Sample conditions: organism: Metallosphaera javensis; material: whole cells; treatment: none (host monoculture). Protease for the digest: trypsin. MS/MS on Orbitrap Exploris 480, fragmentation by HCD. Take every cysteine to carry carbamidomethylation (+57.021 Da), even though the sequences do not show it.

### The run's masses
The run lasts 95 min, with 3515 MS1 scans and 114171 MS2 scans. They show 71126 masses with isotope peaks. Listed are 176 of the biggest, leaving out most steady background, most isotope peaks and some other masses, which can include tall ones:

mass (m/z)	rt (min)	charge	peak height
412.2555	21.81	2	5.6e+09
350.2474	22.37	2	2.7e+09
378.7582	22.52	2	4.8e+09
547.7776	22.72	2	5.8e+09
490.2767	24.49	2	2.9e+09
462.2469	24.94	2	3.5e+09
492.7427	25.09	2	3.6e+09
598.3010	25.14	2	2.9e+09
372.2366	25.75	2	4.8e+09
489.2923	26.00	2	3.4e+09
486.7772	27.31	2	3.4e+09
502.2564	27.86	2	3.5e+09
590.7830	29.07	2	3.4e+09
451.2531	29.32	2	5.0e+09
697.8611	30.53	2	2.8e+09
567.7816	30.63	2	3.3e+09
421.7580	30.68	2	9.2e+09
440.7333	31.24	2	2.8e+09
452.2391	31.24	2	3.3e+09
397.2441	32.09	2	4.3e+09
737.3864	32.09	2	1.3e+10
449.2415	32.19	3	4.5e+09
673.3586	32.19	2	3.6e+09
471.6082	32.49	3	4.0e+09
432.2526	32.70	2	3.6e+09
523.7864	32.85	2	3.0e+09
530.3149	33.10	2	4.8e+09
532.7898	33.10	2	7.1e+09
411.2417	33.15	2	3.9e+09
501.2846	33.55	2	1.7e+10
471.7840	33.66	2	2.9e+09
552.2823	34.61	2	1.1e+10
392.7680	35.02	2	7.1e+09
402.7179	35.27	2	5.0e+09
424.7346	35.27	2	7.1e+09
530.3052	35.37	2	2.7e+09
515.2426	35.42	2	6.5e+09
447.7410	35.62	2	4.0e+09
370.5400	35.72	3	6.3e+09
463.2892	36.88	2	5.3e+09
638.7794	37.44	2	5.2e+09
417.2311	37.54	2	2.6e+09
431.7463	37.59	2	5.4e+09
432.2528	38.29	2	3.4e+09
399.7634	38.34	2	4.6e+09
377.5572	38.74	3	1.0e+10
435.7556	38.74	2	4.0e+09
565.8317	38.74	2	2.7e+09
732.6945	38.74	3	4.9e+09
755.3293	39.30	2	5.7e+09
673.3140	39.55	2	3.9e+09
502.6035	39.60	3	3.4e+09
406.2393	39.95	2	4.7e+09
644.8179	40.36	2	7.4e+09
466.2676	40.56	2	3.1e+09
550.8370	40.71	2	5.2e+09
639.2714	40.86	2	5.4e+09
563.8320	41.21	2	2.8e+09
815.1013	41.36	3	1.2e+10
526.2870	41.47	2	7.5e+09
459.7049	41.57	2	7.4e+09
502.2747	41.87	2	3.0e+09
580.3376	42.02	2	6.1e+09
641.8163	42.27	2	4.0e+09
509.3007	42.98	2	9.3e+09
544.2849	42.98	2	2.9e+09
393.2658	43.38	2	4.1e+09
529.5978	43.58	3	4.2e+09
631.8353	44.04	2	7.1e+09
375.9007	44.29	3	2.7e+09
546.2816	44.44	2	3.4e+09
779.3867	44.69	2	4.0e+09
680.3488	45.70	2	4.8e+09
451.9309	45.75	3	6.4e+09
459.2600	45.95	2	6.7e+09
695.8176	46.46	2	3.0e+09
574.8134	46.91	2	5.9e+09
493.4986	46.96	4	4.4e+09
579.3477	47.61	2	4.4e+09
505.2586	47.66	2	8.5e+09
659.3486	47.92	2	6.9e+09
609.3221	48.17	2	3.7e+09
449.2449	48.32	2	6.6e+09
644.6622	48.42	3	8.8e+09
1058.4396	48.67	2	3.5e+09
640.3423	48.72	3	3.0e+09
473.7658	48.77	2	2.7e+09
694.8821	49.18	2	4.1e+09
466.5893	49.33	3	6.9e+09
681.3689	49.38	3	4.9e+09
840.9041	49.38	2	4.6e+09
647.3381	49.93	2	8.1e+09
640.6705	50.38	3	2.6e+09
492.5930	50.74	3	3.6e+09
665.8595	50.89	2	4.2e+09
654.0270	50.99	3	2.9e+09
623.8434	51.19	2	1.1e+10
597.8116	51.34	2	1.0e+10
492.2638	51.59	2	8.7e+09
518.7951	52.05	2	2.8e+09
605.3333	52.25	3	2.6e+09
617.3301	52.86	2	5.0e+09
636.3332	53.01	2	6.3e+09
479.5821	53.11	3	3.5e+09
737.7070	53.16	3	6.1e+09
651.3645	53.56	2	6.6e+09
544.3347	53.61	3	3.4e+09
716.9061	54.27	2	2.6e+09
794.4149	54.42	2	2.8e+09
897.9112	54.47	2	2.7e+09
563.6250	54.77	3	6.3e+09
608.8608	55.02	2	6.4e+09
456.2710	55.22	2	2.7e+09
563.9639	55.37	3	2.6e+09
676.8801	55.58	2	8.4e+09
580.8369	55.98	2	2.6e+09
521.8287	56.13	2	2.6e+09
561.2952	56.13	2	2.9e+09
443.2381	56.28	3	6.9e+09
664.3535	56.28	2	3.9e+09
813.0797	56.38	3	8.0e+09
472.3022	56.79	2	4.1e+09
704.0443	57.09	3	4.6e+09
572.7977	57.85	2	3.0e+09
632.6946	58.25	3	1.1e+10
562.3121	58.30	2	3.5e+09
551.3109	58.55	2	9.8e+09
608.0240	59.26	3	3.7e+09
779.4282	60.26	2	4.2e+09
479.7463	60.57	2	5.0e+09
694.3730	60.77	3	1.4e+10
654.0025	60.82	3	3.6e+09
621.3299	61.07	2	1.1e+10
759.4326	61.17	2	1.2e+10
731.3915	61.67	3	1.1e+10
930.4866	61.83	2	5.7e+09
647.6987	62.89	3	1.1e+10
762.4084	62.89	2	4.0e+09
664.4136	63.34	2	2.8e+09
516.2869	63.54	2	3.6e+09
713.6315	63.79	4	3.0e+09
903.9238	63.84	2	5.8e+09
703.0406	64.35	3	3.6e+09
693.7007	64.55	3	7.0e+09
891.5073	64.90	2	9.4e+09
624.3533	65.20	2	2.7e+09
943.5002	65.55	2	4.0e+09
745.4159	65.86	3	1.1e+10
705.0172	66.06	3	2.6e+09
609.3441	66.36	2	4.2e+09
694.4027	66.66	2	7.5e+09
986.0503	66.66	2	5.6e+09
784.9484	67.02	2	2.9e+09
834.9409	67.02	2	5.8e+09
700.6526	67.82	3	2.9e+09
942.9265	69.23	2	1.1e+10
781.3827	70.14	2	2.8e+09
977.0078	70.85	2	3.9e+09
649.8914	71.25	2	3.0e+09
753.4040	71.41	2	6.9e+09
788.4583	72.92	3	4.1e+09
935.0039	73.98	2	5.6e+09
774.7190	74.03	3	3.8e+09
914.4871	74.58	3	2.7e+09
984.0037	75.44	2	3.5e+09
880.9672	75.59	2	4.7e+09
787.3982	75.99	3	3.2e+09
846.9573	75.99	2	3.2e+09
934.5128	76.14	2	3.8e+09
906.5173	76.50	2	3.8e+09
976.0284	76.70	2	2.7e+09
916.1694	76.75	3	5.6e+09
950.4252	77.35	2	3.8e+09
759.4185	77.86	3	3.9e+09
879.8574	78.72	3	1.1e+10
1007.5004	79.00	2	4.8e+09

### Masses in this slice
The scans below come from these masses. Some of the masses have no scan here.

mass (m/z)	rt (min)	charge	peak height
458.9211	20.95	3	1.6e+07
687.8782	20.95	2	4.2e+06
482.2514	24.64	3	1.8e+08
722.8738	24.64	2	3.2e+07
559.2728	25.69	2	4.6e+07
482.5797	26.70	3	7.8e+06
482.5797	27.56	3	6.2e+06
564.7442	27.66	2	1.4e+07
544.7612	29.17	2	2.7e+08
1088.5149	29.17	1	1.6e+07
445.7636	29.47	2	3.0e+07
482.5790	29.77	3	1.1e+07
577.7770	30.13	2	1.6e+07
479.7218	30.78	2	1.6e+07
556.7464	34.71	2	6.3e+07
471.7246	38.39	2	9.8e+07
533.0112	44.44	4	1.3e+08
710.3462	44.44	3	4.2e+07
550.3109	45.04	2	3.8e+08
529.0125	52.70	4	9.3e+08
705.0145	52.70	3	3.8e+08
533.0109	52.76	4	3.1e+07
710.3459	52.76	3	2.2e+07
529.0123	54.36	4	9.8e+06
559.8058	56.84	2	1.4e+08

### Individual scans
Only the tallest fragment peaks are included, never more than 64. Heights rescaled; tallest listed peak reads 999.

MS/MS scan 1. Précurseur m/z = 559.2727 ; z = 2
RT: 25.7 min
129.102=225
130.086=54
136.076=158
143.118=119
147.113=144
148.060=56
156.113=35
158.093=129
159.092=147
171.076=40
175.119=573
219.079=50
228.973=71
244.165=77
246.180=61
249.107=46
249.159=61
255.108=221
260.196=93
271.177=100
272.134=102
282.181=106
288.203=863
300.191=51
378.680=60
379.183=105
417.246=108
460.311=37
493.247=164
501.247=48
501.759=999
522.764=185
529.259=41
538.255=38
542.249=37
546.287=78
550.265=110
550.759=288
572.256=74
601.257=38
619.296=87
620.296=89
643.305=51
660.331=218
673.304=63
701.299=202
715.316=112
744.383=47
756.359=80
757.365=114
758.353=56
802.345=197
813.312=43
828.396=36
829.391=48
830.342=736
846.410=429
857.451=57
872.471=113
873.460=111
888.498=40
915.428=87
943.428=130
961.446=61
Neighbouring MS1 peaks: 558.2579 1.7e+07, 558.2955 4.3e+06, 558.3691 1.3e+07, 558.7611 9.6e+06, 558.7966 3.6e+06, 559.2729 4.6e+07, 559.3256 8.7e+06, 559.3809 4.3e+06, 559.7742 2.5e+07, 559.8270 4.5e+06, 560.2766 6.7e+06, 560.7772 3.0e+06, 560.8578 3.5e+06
Assignments: no assignments
Assignment: none found

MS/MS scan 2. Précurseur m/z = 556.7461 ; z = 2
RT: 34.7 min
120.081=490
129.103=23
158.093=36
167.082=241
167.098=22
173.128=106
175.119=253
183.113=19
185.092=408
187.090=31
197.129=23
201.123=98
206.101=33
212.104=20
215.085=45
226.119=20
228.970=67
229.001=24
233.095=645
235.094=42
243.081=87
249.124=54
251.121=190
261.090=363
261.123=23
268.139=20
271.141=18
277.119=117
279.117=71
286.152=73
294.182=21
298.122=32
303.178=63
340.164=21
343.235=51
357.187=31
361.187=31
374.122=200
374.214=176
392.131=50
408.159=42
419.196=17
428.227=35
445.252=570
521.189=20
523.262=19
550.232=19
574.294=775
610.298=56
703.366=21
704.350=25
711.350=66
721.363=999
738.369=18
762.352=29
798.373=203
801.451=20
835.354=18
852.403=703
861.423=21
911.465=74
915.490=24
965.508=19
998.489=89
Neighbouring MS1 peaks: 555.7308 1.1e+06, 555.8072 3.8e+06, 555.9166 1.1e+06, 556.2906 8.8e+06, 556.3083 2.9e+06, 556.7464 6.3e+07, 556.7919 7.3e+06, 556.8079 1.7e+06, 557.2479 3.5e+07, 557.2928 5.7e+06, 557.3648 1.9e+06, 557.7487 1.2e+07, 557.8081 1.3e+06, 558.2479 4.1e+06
Assignments: 120.081 = imm(F) | 158.093 = y(1)-NH3 | 175.119 = y(1) | 233.095 = a(2) | 243.081 = b(2)-H2O | 249.124 = FE-CO internal | 251.121 = MF-CO internal | 261.090 = b(2) | 271.141 = AAQ internal | 277.119 = FE internal | 279.117 = MF internal | 286.152 = y(2)-NH3 | 303.178 = y(2) | 357.187 = y(3)-NH3 | 361.187 = y(6)(2+) | 374.122 = b(3)-H2O | 374.214 = y(3) | 392.131 = b(3) | 408.159 = MFE internal | 419.196 = FEAA internal | 428.227 = y(4)-NH3 | 445.252 = y(4) | 521.189 = b(4)-H2O | 574.294 = y(5) | 721.363 = y(6) | 852.403 = y(7)
Assignment: EMMFEAAQR 0.99

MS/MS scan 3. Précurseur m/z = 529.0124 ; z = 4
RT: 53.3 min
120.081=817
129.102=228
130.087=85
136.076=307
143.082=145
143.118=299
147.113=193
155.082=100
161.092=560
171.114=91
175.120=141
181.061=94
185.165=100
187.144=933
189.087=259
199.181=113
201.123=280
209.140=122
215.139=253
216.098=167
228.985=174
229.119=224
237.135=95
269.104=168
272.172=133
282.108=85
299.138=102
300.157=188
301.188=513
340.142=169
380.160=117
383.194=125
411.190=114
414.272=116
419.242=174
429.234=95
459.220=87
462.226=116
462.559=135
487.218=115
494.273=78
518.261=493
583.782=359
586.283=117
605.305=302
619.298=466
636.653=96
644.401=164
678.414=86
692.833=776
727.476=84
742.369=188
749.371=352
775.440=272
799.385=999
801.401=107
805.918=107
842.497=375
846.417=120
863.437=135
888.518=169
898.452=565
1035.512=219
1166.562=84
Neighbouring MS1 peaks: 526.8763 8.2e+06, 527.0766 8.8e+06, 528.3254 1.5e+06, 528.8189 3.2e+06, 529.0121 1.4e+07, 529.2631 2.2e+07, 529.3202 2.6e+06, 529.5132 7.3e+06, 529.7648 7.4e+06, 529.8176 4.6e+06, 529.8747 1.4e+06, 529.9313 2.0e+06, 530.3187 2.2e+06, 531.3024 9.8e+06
Assignments: 120.081 = imm(F) | 161.092 = a(2) | 175.120 = y(1) | 189.087 = b(2) | 201.123 = DL-CO internal | 209.140 = HV-CO internal | 216.098 = SQ internal | 229.119 = DL internal | 237.135 = HV internal | 272.172 = y(2) | 299.138 = b(3)-H2O | 300.157 = y(8)(3+) | 340.142 = AMH internal | 419.242 = y(3) | 462.226 = y(12)(3+) | 462.559 = y(12)(3+) 13C | 518.261 = y(9)(2+) | 583.782 = y(10)(2+) | 605.305 = y(5) | 619.298 = y(11)(2+) | 692.833 = y(12)(2+) | 742.369 = y(6) | 749.371 = y(13)(2+) | 799.385 = y(7) | 805.918 = y(14)(2+) | 863.437 = y(15)(2+) | 898.452 = y(8) | 1035.512 = y(9) | 1166.562 = y(10)
Assignment: TSQADLLFAMHVGHGEFPR 0.99

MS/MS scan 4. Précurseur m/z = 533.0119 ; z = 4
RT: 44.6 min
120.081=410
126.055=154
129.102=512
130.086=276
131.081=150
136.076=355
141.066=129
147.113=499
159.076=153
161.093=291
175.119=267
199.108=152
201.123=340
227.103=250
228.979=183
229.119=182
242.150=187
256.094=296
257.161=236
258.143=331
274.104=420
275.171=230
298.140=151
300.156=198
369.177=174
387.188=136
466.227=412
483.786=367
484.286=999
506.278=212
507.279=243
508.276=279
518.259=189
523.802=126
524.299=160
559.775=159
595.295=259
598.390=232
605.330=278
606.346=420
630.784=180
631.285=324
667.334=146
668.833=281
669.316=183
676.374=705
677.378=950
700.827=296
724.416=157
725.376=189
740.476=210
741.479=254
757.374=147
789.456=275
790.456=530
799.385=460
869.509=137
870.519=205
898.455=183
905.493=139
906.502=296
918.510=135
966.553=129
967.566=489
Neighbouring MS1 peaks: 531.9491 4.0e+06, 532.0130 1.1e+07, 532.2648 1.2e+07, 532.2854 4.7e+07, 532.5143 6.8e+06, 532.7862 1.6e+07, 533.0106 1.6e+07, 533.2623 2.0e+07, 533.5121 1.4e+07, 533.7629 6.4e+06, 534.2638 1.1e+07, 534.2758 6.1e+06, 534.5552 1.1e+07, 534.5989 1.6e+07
Against scan 3, the neutral mass is about 16.00 Da heavier. Shared peaks include scan 3's y(1), y(7), y(8), y(8)(3+) and y(9)(2+). Shifted by that mass, divided by the ion's charge: that scan's y(12)(2+) to 700.827, y(13)(2+) to 757.374.
Assignments: 120.081 = imm(F) | 161.093 = a(2) | 175.119 = y(1) | 300.156 = y(8)(3+) | 518.259 = y(9)(2+) | 668.833 = y(12)-CH4SO(2+) | 700.827 = y(12)(2+) | 725.376 = y(13)-CH4SO(2+) | 757.374 = y(13)(2+) | 799.385 = y(7) | 898.455 = y(8)
Assignment: TSQADLLFAM[Oxidation]HVGHGEFPR 0.90

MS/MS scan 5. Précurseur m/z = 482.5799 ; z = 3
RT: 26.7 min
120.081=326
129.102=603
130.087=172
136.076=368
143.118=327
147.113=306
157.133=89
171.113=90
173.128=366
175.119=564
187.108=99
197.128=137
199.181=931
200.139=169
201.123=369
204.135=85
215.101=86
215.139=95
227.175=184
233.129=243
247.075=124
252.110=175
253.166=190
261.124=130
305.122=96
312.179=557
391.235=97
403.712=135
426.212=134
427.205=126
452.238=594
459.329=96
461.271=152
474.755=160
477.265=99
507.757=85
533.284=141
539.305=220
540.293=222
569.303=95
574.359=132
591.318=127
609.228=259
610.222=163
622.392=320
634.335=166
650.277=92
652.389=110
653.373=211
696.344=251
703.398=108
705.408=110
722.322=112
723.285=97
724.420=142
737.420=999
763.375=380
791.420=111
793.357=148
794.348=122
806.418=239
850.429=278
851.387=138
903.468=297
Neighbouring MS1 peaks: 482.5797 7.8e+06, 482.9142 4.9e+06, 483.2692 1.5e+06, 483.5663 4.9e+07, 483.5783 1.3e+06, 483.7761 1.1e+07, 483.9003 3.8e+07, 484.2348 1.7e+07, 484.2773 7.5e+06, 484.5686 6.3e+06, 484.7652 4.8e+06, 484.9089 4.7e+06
Assignments: 175.119 = y(1) | 252.110 = b(2) | 305.122 = b(5)(2+) | 312.179 = y(2) | 427.205 = y(3) | 540.293 = y(4) | 653.373 = y(5) | 722.322 = b(6) | 724.420 = y(6) | 793.357 = b(7)
Assignment: NHQNDLAILN[Deamidated]HR 0.98

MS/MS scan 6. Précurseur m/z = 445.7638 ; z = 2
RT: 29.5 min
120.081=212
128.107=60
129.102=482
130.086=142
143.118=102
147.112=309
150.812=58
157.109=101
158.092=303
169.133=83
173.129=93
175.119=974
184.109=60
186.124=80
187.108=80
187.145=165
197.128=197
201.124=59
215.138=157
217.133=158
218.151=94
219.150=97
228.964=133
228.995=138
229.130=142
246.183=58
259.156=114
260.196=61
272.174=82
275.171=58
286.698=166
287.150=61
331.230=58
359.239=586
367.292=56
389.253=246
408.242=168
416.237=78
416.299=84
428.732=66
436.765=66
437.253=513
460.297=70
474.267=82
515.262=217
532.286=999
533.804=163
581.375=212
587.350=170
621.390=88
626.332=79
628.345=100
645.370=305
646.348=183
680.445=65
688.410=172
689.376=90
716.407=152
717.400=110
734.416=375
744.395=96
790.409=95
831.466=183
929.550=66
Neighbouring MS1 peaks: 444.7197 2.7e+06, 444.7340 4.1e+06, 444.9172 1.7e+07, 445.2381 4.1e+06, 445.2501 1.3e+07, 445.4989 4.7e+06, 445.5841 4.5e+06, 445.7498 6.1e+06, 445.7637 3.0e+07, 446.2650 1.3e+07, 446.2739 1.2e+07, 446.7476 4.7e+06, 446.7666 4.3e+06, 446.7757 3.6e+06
Assignments: 120.081 = imm(F) | 157.109 = y(1)-H2O | 158.092 = y(1)-NH3 | 175.119 = y(1) | 229.130 = y(2)-NH3 | 287.150 = b(2)-NH3 | 359.239 = y(3) | 437.253 = parent-NH3(2+) | 474.267 = y(4) | 515.262 = b(4)-NH3 | 532.286 = b(4) | 587.350 = y(5) | 628.345 = b(5)-NH3 | 645.370 = b(5) | 688.410 = a(6) | 716.407 = b(6) | 734.416 = y(6)
Assignment: RFIDLAR 0.99

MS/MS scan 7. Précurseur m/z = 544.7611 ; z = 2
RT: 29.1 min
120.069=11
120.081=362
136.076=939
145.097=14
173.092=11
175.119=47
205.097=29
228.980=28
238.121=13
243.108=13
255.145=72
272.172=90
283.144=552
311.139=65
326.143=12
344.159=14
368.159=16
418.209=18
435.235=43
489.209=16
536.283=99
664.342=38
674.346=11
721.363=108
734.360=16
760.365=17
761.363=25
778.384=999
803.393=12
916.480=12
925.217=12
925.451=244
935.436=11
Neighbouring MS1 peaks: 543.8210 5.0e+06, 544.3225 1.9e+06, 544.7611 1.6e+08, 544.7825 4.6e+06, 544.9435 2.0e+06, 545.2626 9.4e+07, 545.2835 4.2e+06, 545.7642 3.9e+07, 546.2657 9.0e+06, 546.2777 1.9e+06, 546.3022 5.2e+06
Assignments: 120.081 = imm(F) | 136.076 = imm(Y) | 175.119 = y(1) | 205.097 = FG internal | 243.108 = GGQ internal | 255.145 = y(2)-NH3 | 272.172 = y(2) | 283.144 = a(2) | 311.139 = b(2) | 344.159 = GGQT internal | 368.159 = b(3) | 418.209 = y(3)-NH3 | 435.235 = y(3) | 536.283 = y(4) | 664.342 = y(5) | 721.363 = y(6) | 761.363 = y(7)-NH3 | 778.384 = y(7) | 925.451 = y(8)
Assignment: YFGGQTYPR 0.99

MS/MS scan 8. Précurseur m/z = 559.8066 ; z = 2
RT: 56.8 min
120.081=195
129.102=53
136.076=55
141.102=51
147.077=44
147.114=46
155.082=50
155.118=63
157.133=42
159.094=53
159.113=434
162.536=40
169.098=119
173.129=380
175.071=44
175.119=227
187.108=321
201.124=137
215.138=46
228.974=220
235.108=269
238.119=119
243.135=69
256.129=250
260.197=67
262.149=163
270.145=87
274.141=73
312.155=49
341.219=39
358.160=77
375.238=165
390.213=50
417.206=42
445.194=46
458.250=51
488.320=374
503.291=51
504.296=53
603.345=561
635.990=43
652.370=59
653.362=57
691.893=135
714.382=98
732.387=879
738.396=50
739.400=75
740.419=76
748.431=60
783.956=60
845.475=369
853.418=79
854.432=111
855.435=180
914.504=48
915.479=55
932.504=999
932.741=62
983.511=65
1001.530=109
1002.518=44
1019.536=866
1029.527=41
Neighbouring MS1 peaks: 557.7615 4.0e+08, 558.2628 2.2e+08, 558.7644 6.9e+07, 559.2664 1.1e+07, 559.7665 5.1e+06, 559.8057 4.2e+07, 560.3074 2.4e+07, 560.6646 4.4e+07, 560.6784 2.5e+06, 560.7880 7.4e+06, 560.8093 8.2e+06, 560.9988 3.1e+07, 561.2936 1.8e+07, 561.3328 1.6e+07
Assignments: 147.077 = SS-CO internal | 159.113 = a(2) | 169.098 = b(2)-H2O | 173.129 = SL-CO internal | 175.071 = SS internal | 175.119 = y(1) | 187.108 = b(2) | 201.124 = SL internal | 215.138 = LE-CO internal | 243.135 = LE internal | 256.129 = b(3)-H2O | 262.149 = y(2) | 274.141 = b(3) | 358.160 = LED internal | 375.238 = y(3) | 445.194 = SLED internal | 488.320 = y(4) | 603.345 = y(5) | 714.382 = y(6)-H2O | 732.387 = y(6) | 845.475 = y(7) | 914.504 = y(8)-H2O | 915.479 = y(8)-NH3 | 932.504 = y(8) | 1001.530 = y(9)-H2O | 1002.518 = y(9)-NH3 | 1019.536 = y(9)
Assignment: VSSLEDLLSR 0.99

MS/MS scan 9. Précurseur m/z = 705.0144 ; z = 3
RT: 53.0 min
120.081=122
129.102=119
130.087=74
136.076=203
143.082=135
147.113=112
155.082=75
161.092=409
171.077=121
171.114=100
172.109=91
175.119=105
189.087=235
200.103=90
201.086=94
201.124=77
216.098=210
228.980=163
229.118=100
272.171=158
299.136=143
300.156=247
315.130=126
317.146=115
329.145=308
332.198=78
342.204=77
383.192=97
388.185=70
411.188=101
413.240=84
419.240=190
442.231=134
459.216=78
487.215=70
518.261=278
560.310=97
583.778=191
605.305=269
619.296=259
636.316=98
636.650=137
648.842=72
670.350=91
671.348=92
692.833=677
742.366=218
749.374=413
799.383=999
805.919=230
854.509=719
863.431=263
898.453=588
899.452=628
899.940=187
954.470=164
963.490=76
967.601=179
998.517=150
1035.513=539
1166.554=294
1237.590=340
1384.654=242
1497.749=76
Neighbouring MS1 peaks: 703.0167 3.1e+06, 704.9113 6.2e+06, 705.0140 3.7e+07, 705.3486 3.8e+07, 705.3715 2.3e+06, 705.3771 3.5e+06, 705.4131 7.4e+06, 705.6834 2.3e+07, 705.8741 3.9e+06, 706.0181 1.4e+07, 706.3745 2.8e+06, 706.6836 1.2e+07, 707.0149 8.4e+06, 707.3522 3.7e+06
The same neutral mass as scan 3, at another charge and at about the same time. Recurring here: scan 3's y(9)(2+), y(10), y(10)(2+), y(11)(2+), y(12)(2+), y(13)(2+), y(14)(2+) and y(15)(2+).
Assignments: 120.081 = imm(F) | 161.092 = a(2) | 171.077 = b(2)-H2O | 172.109 = QA-CO internal | 175.119 = y(1) | 189.087 = b(2) | 200.103 = QA internal | 201.124 = DL-CO internal | 216.098 = SQ internal | 229.118 = DL internal | 272.171 = y(2) | 299.136 = b(3)-H2O | 300.156 = ADL internal | 315.130 = QAD internal | 317.146 = b(3) | 332.198 = LFA internal | 342.204 = DLL internal | 388.185 = b(4) | 413.240 = ADLL internal | 419.240 = y(3) | 487.215 = FAMH internal | 518.261 = y(9)(2+) | 583.778 = y(10)(2+) | 605.305 = y(5) | 619.296 = y(11)(2+) | 692.833 = y(12)(2+) | 742.366 = y(6) | 749.374 = y(13)(2+) | 799.383 = y(7) | 805.919 = y(14)(2+) | 863.431 = y(15)(2+) | 898.453 = y(8) | 899.452 = y(8) 13C | 954.470 = y(17)-NH3(2+) | 1035.513 = y(9) | 1166.554 = y(10) | 1237.590 = y(11) | 1384.654 = y(12) | 1497.749 = y(13)
Assignment: TSQADLLFAMHVGHGEFPR 0.99

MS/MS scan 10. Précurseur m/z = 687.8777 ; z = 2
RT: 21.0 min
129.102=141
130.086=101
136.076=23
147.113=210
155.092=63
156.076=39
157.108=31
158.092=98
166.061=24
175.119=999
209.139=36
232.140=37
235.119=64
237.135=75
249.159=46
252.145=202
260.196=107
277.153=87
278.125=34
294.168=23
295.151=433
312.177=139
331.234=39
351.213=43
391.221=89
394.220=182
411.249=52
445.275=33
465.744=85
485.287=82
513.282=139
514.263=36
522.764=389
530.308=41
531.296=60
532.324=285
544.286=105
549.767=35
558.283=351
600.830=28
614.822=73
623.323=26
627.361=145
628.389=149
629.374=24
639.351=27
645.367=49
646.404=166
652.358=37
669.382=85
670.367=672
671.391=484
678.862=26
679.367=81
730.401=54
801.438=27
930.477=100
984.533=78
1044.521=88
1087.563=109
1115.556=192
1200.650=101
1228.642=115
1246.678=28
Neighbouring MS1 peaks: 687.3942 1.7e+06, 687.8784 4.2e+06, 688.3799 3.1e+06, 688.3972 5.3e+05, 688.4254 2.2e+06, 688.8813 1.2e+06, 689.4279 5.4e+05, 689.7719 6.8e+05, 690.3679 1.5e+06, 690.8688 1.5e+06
Assignments: 129.102 = y(1)-H2O | 130.086 = y(1)-NH3 | 147.113 = y(1) | 235.119 = b(2) | 260.196 = y(2) | 331.234 = y(3) | 391.221 = b(3) | 445.275 = y(4) | 465.744 = b(8)(2+) | 522.764 = b(9)(2+) | 549.767 = b(10)-NH3(2+) | 558.283 = b(10)(2+) | 614.822 = b(11)(2+) | 639.351 = y(11)(2+) | 679.367 = parent-NH3(2+) | 730.401 = b(6) | 801.438 = b(7) | 930.477 = b(8) | 984.533 = y(9) | 1044.521 = b(9) | 1087.563 = a(10) | 1115.556 = b(10) | 1200.650 = a(11) | 1228.642 = b(11)
Assignment: PHRPLEAENALK 0.99

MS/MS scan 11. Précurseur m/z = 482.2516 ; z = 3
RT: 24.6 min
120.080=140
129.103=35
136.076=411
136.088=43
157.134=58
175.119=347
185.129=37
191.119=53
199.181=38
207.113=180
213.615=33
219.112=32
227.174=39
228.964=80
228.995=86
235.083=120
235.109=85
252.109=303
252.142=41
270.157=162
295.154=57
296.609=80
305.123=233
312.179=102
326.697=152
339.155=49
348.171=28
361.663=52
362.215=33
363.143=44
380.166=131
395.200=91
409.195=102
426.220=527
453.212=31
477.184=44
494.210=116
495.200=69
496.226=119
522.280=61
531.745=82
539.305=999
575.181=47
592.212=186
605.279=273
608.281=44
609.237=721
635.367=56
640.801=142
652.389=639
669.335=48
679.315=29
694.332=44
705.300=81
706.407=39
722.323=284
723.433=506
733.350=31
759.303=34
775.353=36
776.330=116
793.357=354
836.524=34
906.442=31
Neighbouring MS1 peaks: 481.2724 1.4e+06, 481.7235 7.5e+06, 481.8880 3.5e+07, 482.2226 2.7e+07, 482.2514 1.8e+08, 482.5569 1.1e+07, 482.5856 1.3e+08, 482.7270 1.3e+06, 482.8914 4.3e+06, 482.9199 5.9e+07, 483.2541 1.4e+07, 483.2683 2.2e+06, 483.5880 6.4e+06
Relative to scan 5, this peptide measures about 0.98 Da lighter. Recurring here: scan 5's b(2), b(5)(2+), b(6), b(7), y(1) and y(2). Shifted by that mass: that scan's y(3) to 426.220, y(4) to 539.305, y(5) to 652.389, y(6) to 723.433.
Assignments: 157.134 = LA-CO internal | 175.119 = y(1) | 185.129 = LA internal | 199.181 = IL-CO internal | 213.615 = y(3)(2+) | 227.174 = IL internal | 235.083 = b(2)-NH3 | 252.109 = b(2) | 270.157 = y(4)(2+) | 295.154 = y(2)-NH3 | 296.609 = b(5)-NH3(2+) | 305.123 = b(5)(2+) | 312.179 = y(2) | 326.697 = y(5)(2+) | 361.663 = b(6)(2+) | 362.215 = y(6)(2+) | 363.143 = b(3)-NH3 | 380.166 = b(3) | 409.195 = y(3)-NH3 | 426.220 = y(3) | 477.184 = b(4)-NH3 | 494.210 = b(4) | 522.280 = y(4)-NH3 | 539.305 = y(4) | 592.212 = b(5)-NH3 | 609.237 = b(5) | 635.367 = y(5)-NH3 | 652.389 = y(5) | 705.300 = b(6)-NH3 | 706.407 = y(6)-NH3 | 722.323 = b(6) | 723.433 = y(6) | 775.353 = b(7)-H2O | 776.330 = b(7)-NH3 | 793.357 = b(7) | 906.442 = b(8)
Assignment: NHQNDLAILNHR 0.99

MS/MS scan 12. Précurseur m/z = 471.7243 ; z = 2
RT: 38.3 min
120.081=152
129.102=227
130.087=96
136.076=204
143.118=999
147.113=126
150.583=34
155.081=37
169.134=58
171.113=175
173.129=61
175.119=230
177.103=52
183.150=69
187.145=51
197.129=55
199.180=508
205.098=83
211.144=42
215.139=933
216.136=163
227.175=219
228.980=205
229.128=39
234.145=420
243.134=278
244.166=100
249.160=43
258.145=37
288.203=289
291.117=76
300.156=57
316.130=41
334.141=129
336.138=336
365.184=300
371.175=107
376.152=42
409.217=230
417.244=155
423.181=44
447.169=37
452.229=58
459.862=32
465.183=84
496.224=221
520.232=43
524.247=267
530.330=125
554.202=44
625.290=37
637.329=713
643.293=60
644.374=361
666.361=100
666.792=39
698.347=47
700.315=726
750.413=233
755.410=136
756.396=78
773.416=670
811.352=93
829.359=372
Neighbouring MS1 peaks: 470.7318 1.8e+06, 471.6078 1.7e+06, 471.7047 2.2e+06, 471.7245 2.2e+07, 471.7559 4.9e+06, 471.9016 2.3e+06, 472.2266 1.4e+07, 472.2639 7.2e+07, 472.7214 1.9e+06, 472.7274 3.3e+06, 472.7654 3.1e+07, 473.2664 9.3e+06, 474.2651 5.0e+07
Assignments: 120.081 = imm(F) | 129.102 = y(1)-H2O | 130.087 = y(1)-NH3 | 147.113 = y(1) | 215.139 = a(2) | 216.136 = y(2)-H2O | 234.145 = y(2) | 243.134 = b(2) | 300.156 = b(3) | 316.130 = EGF-H2O internal | 334.141 = EGF internal | 336.138 = GFM internal | 365.184 = y(3) | 465.183 = EGFM internal | 496.224 = y(4) | 625.290 = y(5)-H2O | 643.293 = y(5) | 700.315 = y(6) | 811.352 = y(7)-H2O | 829.359 = y(7)
Assignment: LEGFMMSK 0.99

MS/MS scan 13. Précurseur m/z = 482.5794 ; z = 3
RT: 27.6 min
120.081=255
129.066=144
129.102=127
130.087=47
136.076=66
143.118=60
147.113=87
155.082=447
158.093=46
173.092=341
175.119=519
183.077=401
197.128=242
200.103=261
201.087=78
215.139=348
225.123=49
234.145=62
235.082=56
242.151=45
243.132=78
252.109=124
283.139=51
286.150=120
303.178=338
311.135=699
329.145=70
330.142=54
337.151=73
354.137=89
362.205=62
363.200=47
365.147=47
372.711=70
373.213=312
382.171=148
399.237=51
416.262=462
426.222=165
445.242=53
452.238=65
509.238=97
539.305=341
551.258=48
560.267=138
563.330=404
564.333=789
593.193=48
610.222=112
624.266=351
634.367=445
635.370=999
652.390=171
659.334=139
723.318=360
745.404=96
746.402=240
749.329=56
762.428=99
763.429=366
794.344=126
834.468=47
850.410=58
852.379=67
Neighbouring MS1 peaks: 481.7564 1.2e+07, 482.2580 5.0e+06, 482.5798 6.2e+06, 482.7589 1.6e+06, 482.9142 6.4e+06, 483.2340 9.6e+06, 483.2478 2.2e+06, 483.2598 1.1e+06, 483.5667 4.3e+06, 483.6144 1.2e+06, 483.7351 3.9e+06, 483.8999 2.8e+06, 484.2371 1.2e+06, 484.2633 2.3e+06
Compared with scan 11, the neutral mass is about 0.98 Da heavier. The peaks in common include scan 11's b(2), y(1), y(3), y(4) and y(5). Moved by the same mass: that scan's b(5) to 610.222, b(7) to 794.344.
Assignments: 158.093 = y(1)-NH3 | 175.119 = y(1) | 235.082 = b(2)-NH3 | 252.109 = b(2) | 426.222 = y(3) | 539.305 = y(4) | 593.193 = b(5)-NH3 | 610.222 = b(5) | 652.390 = y(5) | 794.344 = b(7)
Assignment: NHQN[Deamidated]DLAILNHR 0.55; else NHQ[Deamidated]NDLAILNHR 0.40
The site of the modification is ambiguous.

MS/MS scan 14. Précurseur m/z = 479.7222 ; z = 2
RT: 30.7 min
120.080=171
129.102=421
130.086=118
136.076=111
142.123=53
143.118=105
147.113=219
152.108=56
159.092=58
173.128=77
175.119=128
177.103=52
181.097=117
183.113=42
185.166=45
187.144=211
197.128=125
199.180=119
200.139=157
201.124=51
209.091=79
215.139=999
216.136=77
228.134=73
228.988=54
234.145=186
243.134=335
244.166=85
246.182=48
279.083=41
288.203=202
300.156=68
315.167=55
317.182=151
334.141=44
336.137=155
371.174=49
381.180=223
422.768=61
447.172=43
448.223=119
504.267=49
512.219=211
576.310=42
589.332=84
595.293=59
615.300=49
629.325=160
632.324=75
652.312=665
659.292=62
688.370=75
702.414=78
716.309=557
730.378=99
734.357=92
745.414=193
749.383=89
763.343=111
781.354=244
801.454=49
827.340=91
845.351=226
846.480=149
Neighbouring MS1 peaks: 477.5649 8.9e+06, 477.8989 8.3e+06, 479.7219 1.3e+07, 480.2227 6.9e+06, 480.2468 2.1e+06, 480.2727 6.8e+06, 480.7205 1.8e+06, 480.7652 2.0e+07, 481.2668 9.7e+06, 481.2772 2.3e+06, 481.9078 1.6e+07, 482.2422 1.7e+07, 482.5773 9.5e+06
Against scan 12, this peptide measures about 16.00 Da heavier. Shared peaks include that scan's b(2), b(3), y(1) and y(2). Shifted by that mass: that scan's y(3) to 381.180, y(4) to 512.219, y(5) to 659.292, y(6) to 716.309, y(7) to 845.351.
Assignments: 120.080 = imm(F) | 129.102 = y(1)-H2O | 130.086 = y(1)-NH3 | 147.113 = y(1) | 215.139 = a(2) | 216.136 = y(2)-H2O | 234.145 = y(2) | 243.134 = b(2) | 300.156 = b(3) | 317.182 = y(3)-CH4SO | 334.141 = EGF internal | 336.137 = GFM internal | 381.180 = y(3) | 448.223 = y(4)-CH4SO | 512.219 = y(4) | 595.293 = y(5)-CH4SO | 652.312 = y(6)-CH4SO | 659.292 = y(5) | 716.309 = y(6) | 781.354 = y(7)-CH4SO | 827.340 = y(7)-H2O | 845.351 = y(7)
Assignment: LEGFMM[Oxidation]SK 0.95

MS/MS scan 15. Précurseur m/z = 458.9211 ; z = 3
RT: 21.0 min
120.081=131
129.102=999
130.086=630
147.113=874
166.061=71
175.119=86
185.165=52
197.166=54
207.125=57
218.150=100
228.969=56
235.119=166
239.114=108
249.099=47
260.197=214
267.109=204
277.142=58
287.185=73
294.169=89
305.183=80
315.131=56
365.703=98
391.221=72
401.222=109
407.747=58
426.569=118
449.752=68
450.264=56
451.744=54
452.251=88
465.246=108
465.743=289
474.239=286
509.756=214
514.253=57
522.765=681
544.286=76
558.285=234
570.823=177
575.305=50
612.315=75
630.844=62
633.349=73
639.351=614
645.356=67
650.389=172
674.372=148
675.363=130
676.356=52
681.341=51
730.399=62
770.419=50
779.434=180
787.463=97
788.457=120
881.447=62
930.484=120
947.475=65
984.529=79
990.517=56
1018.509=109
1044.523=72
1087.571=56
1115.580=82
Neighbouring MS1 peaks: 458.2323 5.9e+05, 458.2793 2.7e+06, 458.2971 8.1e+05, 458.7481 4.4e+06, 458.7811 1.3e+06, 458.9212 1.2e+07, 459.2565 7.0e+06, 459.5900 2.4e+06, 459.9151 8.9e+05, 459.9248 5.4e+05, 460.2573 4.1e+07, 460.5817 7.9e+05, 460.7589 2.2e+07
Same neutral mass as scan 10, at another charge and at about the same time. Shared peaks include scan 10's b(8)(2+), b(9), b(9)(2+), b(10)(2+), y(1), y(2), y(9) and y(11)(2+).
Assignments: 129.102 = y(1)-H2O | 130.086 = y(1)-NH3 | 147.113 = y(1) | 207.125 = a(2) | 235.119 = b(2) | 260.197 = y(2) | 294.169 = HR internal | 315.131 = AEN internal | 365.703 = b(6)(2+) | 391.221 = b(3) | 401.222 = b(7)(2+) | 426.569 = y(11)(3+) | 465.743 = b(8)(2+) | 514.253 = b(9)-NH3(2+) | 522.765 = b(9)(2+) | 558.285 = b(10)(2+) | 570.823 = y(10)(2+) | 630.844 = y(11)-NH3(2+) | 639.351 = y(11)(2+) | 645.356 = y(6) | 730.399 = b(6) | 930.484 = b(8) | 984.529 = y(9) | 1044.523 = b(9)
Assignment: PHRPLEAENALK 0.99

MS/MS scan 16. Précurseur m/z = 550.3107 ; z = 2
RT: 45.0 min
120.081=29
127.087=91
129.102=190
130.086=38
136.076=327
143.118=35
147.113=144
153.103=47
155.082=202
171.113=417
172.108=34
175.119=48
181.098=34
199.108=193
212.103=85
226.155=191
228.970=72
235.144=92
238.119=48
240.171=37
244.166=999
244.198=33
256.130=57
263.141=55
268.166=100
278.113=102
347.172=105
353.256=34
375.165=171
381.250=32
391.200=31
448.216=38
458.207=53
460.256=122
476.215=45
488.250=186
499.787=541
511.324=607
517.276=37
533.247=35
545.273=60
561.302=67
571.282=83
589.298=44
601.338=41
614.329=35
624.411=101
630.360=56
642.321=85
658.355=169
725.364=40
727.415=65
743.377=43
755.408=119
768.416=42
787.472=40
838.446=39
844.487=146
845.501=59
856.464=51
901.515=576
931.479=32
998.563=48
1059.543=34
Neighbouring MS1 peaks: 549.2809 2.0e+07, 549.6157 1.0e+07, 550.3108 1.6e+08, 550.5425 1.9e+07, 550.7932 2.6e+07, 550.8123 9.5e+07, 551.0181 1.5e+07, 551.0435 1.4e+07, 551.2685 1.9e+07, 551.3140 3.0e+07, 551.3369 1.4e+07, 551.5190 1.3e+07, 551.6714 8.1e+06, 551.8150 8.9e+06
Assignments: 127.087 = PG-CO internal | 129.102 = y(1)-H2O | 130.086 = y(1)-NH3 | 136.076 = imm(Y) | 147.113 = y(1) | 155.082 = PG internal | 171.113 = a(2) | 181.098 = b(2)-H2O | 199.108 = b(2) | 212.103 = PGG internal | 226.155 = y(2)-H2O | 238.119 = b(3)-H2O | 244.166 = y(2) | 256.130 = b(3) | 268.166 = LPG internal | 278.113 = GGY internal | 375.165 = PGGY internal | 381.250 = LPGL internal | 391.200 = GGYL internal | 448.216 = a(5) | 458.207 = b(5)-H2O | 476.215 = b(5) | 488.250 = PGGYL internal | 499.787 = y(10)(2+) | 511.324 = y(5) | 561.302 = a(6) | 571.282 = b(6)-H2O | 589.298 = b(6) | 624.411 = y(6) | 725.364 = b(8)-H2O | 743.377 = b(8) | 787.472 = y(7) | 838.446 = b(9)-H2O | 844.487 = y(8) | 856.464 = b(9) | 901.515 = y(9) | 998.563 = y(10)
Assignment: TPGGYLPGLPK 0.99

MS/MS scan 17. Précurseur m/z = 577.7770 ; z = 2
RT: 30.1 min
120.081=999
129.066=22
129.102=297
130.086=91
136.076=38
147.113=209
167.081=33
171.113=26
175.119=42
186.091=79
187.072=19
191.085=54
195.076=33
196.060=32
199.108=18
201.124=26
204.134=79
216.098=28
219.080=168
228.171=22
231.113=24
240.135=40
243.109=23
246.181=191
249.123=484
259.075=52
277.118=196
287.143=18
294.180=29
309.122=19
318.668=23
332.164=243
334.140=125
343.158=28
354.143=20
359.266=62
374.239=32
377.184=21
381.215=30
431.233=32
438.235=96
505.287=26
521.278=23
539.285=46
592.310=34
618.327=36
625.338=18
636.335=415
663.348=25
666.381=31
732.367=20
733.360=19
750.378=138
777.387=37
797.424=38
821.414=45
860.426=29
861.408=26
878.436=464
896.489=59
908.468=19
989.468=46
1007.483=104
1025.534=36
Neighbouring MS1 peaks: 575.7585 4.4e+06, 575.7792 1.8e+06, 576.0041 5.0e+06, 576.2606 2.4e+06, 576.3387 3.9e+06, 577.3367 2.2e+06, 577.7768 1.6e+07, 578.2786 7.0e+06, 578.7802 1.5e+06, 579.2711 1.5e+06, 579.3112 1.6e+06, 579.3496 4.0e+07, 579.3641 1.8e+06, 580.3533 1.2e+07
Assignments: 120.081 = imm(F) | 129.066 = GA internal | 129.102 = y(1)-H2O | 130.086 = y(1)-NH3 | 147.113 = y(1) | 171.113 = PT-CO internal | 187.072 = EG internal | 199.108 = PT internal | 243.109 = GAN internal | 249.123 = a(2) | 277.118 = b(2) | 294.180 = y(2) | 318.668 = y(6)(2+) | 334.140 = b(3) | 343.158 = PTGS internal | 381.215 = y(3) | 438.235 = y(4) | 539.285 = y(5) | 618.327 = y(6)-H2O | 636.335 = y(6) | 732.367 = y(7)-H2O | 750.378 = y(7) | 821.414 = y(8) | 860.426 = y(9)-H2O | 861.408 = y(9)-NH3 | 878.436 = y(9) | 989.468 = y(10)-H2O | 1007.483 = y(10)
Assignment: FEGANPTGSFK 0.99

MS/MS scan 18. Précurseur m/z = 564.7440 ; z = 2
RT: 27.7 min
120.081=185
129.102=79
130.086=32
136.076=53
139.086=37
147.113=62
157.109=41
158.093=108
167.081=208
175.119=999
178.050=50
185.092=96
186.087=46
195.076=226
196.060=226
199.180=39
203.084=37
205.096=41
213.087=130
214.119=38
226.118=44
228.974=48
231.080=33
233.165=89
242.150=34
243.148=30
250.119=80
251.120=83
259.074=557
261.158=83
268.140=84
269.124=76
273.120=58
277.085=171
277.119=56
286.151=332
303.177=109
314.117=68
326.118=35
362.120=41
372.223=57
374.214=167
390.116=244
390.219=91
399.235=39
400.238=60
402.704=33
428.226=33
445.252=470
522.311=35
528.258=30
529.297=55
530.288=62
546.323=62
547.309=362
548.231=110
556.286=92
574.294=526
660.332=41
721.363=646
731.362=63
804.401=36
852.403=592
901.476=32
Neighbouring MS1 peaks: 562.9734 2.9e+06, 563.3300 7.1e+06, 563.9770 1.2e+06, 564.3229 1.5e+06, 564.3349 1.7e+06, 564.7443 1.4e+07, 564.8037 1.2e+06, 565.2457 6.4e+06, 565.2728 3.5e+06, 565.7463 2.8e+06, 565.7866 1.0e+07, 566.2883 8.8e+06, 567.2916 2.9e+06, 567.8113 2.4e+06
Relative to scan 2, the neutral mass is about 16.00 Da heavier. Recurring here: that scan's y(1), y(2), y(3), y(4), y(5), y(6) and y(7). Moved by the same mass: that scan's b(2) to 277.085.
Assignments: 120.081 = imm(F) | 157.109 = y(1)-H2O | 158.093 = y(1)-NH3 | 175.119 = y(1) | 213.087 = b(2)-CH4SO | 259.074 = b(2)-H2O | 277.085 = b(2) | 277.119 = FE internal | 286.151 = y(2)-NH3 | 303.177 = y(2) | 374.214 = y(3) | 390.116 = b(3)-H2O | 428.226 = y(4)-NH3 | 445.252 = y(4) | 556.286 = y(5)-H2O | 574.294 = y(5) | 721.363 = y(6) | 852.403 = y(7)
Assignment: EM[Oxidation]MFEAAQR 0.99

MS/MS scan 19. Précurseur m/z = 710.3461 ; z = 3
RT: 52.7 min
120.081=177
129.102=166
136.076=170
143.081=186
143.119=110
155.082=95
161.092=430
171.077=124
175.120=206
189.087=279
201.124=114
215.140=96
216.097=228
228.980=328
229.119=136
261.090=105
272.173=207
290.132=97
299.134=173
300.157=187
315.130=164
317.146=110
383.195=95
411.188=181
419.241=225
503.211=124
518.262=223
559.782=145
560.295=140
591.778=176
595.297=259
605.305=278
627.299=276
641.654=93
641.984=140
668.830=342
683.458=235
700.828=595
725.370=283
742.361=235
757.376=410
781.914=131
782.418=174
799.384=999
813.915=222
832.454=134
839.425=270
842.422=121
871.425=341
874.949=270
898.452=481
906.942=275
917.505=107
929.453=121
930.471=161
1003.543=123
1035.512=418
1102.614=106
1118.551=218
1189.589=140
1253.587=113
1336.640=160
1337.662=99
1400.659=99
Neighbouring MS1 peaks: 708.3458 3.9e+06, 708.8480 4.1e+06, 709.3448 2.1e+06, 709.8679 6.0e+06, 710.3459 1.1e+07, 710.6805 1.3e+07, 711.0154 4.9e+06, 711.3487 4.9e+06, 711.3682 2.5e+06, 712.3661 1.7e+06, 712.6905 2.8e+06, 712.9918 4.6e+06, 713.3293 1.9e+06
The same neutral mass as scan 4, in a different charge state, but 8 min later. Shared peaks include scan 4's y(1), y(7), y(8), y(9)(2+), y(12)(2+) and y(13)(2+).
Assignments: 120.081 = imm(F) | 161.092 = a(2) | 171.077 = b(2)-H2O | 175.120 = y(1) | 189.087 = b(2) | 201.124 = DL-CO internal | 216.097 = SQ internal | 229.119 = DL internal | 272.173 = y(2) | 299.134 = b(3)-H2O | 300.157 = ADL internal | 315.130 = QAD internal | 317.146 = b(3) | 419.241 = y(3) | 503.211 = b(5) | 518.262 = y(9)(2+) | 559.782 = y(10)-CH4SO(2+) | 591.778 = y(10)(2+) | 595.297 = y(11)-CH4SO(2+) | 605.305 = y(5) | 627.299 = y(11)(2+) | 668.830 = y(12)-CH4SO(2+) | 700.828 = y(12)(2+) | 725.370 = y(13)-CH4SO(2+) | 742.361 = y(6) | 757.376 = y(13)(2+) | 781.914 = y(14)-CH4SO(2+) | 782.418 = y(14)-CH4SO(2+) 13C | 799.384 = y(7) | 813.915 = y(14)(2+) | 839.425 = y(15)-CH4SO(2+) | 871.425 = y(15)(2+) | 874.949 = y(16)-CH4SO(2+) | 898.452 = y(8) | 906.942 = y(16)(2+) | 930.471 = b(9)-NH3 | 1035.512 = y(9) | 1118.551 = y(10)-CH4SO | 1189.589 = y(11)-CH4SO | 1253.587 = y(11) | 1400.659 = y(12)
Assignment: TSQADLLFAM[Oxidation]HVGHGEFPR 0.99

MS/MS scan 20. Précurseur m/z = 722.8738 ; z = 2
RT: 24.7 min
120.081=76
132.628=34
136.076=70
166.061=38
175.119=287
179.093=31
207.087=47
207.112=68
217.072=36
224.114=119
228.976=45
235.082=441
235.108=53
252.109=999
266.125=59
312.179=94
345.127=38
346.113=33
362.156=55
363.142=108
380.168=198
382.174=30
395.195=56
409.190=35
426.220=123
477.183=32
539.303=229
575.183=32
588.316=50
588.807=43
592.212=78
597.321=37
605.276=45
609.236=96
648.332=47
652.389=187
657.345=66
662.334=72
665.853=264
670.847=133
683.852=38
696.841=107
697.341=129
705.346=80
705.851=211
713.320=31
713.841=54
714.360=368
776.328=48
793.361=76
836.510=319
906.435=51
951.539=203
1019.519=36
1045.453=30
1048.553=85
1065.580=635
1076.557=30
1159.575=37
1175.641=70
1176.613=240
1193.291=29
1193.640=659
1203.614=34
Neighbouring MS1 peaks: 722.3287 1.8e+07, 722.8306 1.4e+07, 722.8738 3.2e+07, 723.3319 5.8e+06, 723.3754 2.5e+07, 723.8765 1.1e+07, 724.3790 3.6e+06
The same neutral mass as scan 11, in a different charge state and at about the same time. Shared peaks include scan 11's b(5), b(7), b(8), y(1), y(2), y(3), y(4) and y(5).
Assignments: 175.119 = y(1) | 224.114 = a(2) | 235.082 = b(2)-NH3 | 252.109 = b(2) | 266.125 = HQ internal | 312.179 = y(2) | 362.156 = b(3)-H2O | 363.142 = b(3)-NH3 | 380.168 = b(3) | 409.190 = y(3)-NH3 | 426.220 = y(3) | 477.183 = b(4)-NH3 | 539.303 = y(4) | 588.316 = y(10)-H2O(2+) | 588.807 = y(10)-NH3(2+) | 592.212 = b(5)-NH3 | 597.321 = y(10)(2+) | 609.236 = b(5) | 652.389 = y(5) | 657.345 = y(11)-NH3(2+) | 665.853 = y(11)(2+) | 714.360 = parent-NH3(2+) | 776.328 = b(7)-NH3 | 793.361 = b(7) | 836.510 = y(7) | 906.435 = b(8) | 951.539 = y(8) | 1019.519 = b(9) | 1048.553 = y(9)-NH3 | 1065.580 = y(9) | 1175.641 = y(10)-H2O | 1176.613 = y(10)-NH3 | 1193.640 = y(10)
Assignment: NHQNDLAILNHR 0.99

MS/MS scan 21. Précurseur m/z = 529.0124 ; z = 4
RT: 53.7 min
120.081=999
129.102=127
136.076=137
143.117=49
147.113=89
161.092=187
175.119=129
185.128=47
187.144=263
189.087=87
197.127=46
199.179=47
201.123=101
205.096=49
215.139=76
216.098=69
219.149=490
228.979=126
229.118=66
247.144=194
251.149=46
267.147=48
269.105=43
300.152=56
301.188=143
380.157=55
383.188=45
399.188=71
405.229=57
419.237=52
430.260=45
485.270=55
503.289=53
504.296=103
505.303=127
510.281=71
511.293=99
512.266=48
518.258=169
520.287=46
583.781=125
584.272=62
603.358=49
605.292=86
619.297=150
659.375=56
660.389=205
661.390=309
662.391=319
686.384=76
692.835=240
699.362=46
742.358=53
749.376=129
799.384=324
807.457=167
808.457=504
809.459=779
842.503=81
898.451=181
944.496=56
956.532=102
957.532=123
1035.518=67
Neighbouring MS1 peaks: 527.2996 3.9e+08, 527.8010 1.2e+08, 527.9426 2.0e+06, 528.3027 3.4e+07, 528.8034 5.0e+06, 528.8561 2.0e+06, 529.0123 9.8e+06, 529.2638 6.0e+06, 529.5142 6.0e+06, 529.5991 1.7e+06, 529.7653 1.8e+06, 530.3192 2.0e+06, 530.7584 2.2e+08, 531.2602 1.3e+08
Same precursor as scan 3 and at about the same time. Recurring here: scan 3's y(8), y(8)(3+), y(9), y(9)(2+), y(10)(2+), y(11)(2+), y(12)(2+) and y(13)(2+).
Assignments: 120.081 = imm(F) | 161.092 = a(2) | 175.119 = y(1) | 189.087 = b(2) | 300.152 = y(8)(3+) | 419.237 = y(3) | 518.258 = y(9)(2+) | 583.781 = y(10)(2+) | 619.297 = y(11)(2+) | 692.835 = y(12)(2+) | 742.358 = y(6) | 749.376 = y(13)(2+) | 799.384 = y(7) | 898.451 = y(8) | 1035.518 = y(9)
Assignment: TSQADLLFAMHVGHGEFPR 0.99

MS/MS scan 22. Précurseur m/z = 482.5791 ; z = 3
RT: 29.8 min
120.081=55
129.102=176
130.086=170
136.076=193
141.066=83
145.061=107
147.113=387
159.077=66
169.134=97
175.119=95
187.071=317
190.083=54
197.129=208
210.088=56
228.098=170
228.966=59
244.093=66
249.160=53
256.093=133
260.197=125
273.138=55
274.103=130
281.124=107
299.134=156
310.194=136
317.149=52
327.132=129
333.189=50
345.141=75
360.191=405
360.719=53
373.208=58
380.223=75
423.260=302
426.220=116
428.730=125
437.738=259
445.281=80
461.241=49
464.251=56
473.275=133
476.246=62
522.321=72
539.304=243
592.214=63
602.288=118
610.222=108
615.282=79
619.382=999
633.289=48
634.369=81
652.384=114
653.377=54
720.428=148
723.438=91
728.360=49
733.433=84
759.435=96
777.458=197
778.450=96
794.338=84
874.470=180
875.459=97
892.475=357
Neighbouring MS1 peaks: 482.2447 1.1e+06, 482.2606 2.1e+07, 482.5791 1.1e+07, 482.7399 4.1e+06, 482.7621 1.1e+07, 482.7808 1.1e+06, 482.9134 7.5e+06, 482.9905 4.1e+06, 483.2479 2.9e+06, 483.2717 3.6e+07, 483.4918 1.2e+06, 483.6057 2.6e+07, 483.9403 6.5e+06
Assignments: 175.119 = y(1) | 426.220 = y(3) | 539.304 = y(4) | 592.214 = b(5)-H2O | 610.222 = b(5) | 652.384 = y(5) | 723.438 = y(6) | 794.338 = b(7)
Assignment: N[Deamidated]HQNDLAILNHR 0.50; else NHQN[Deamidated]DLAILNHR 0.15; else NHQ[Deamidated]NDLAILNHR 0.05
The site of the modification is ambiguous.

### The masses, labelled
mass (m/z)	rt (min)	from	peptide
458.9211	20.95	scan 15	PHRPLEAENALK
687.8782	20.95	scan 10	PHRPLEAENALK
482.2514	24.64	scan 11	NHQNDLAILNHR
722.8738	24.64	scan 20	NHQNDLAILNHR
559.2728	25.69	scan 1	unassigned
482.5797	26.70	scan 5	NHQNDLAILN[Deamidated]HR
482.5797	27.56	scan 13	NHQN[Deamidated]DLAILNHR (site uncertain)
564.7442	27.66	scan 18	EM[Oxidation]MFEAAQR
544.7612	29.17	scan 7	YFGGQTYPR
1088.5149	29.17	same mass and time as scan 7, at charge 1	YFGGQTYPR
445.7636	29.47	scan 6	RFIDLAR
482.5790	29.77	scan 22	N[Deamidated]HQNDLAILNHR (only a guess)
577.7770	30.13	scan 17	FEGANPTGSFK
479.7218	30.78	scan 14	LEGFMM[Oxidation]SK
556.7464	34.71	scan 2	EMMFEAAQR
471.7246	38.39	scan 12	LEGFMMSK
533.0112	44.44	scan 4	TSQADLLFAM[Oxidation]HVGHGEFPR
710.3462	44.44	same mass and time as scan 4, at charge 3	TSQADLLFAM[Oxidation]HVGHGEFPR
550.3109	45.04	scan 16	TPGGYLPGLPK
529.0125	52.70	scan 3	TSQADLLFAMHVGHGEFPR
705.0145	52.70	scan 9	TSQADLLFAMHVGHGEFPR
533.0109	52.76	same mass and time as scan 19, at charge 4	TSQADLLFAM[Oxidation]HVGHGEFPR
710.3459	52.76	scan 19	TSQADLLFAM[Oxidation]HVGHGEFPR
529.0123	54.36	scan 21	TSQADLLFAMHVGHGEFPR
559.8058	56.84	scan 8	VSSLEDLLSR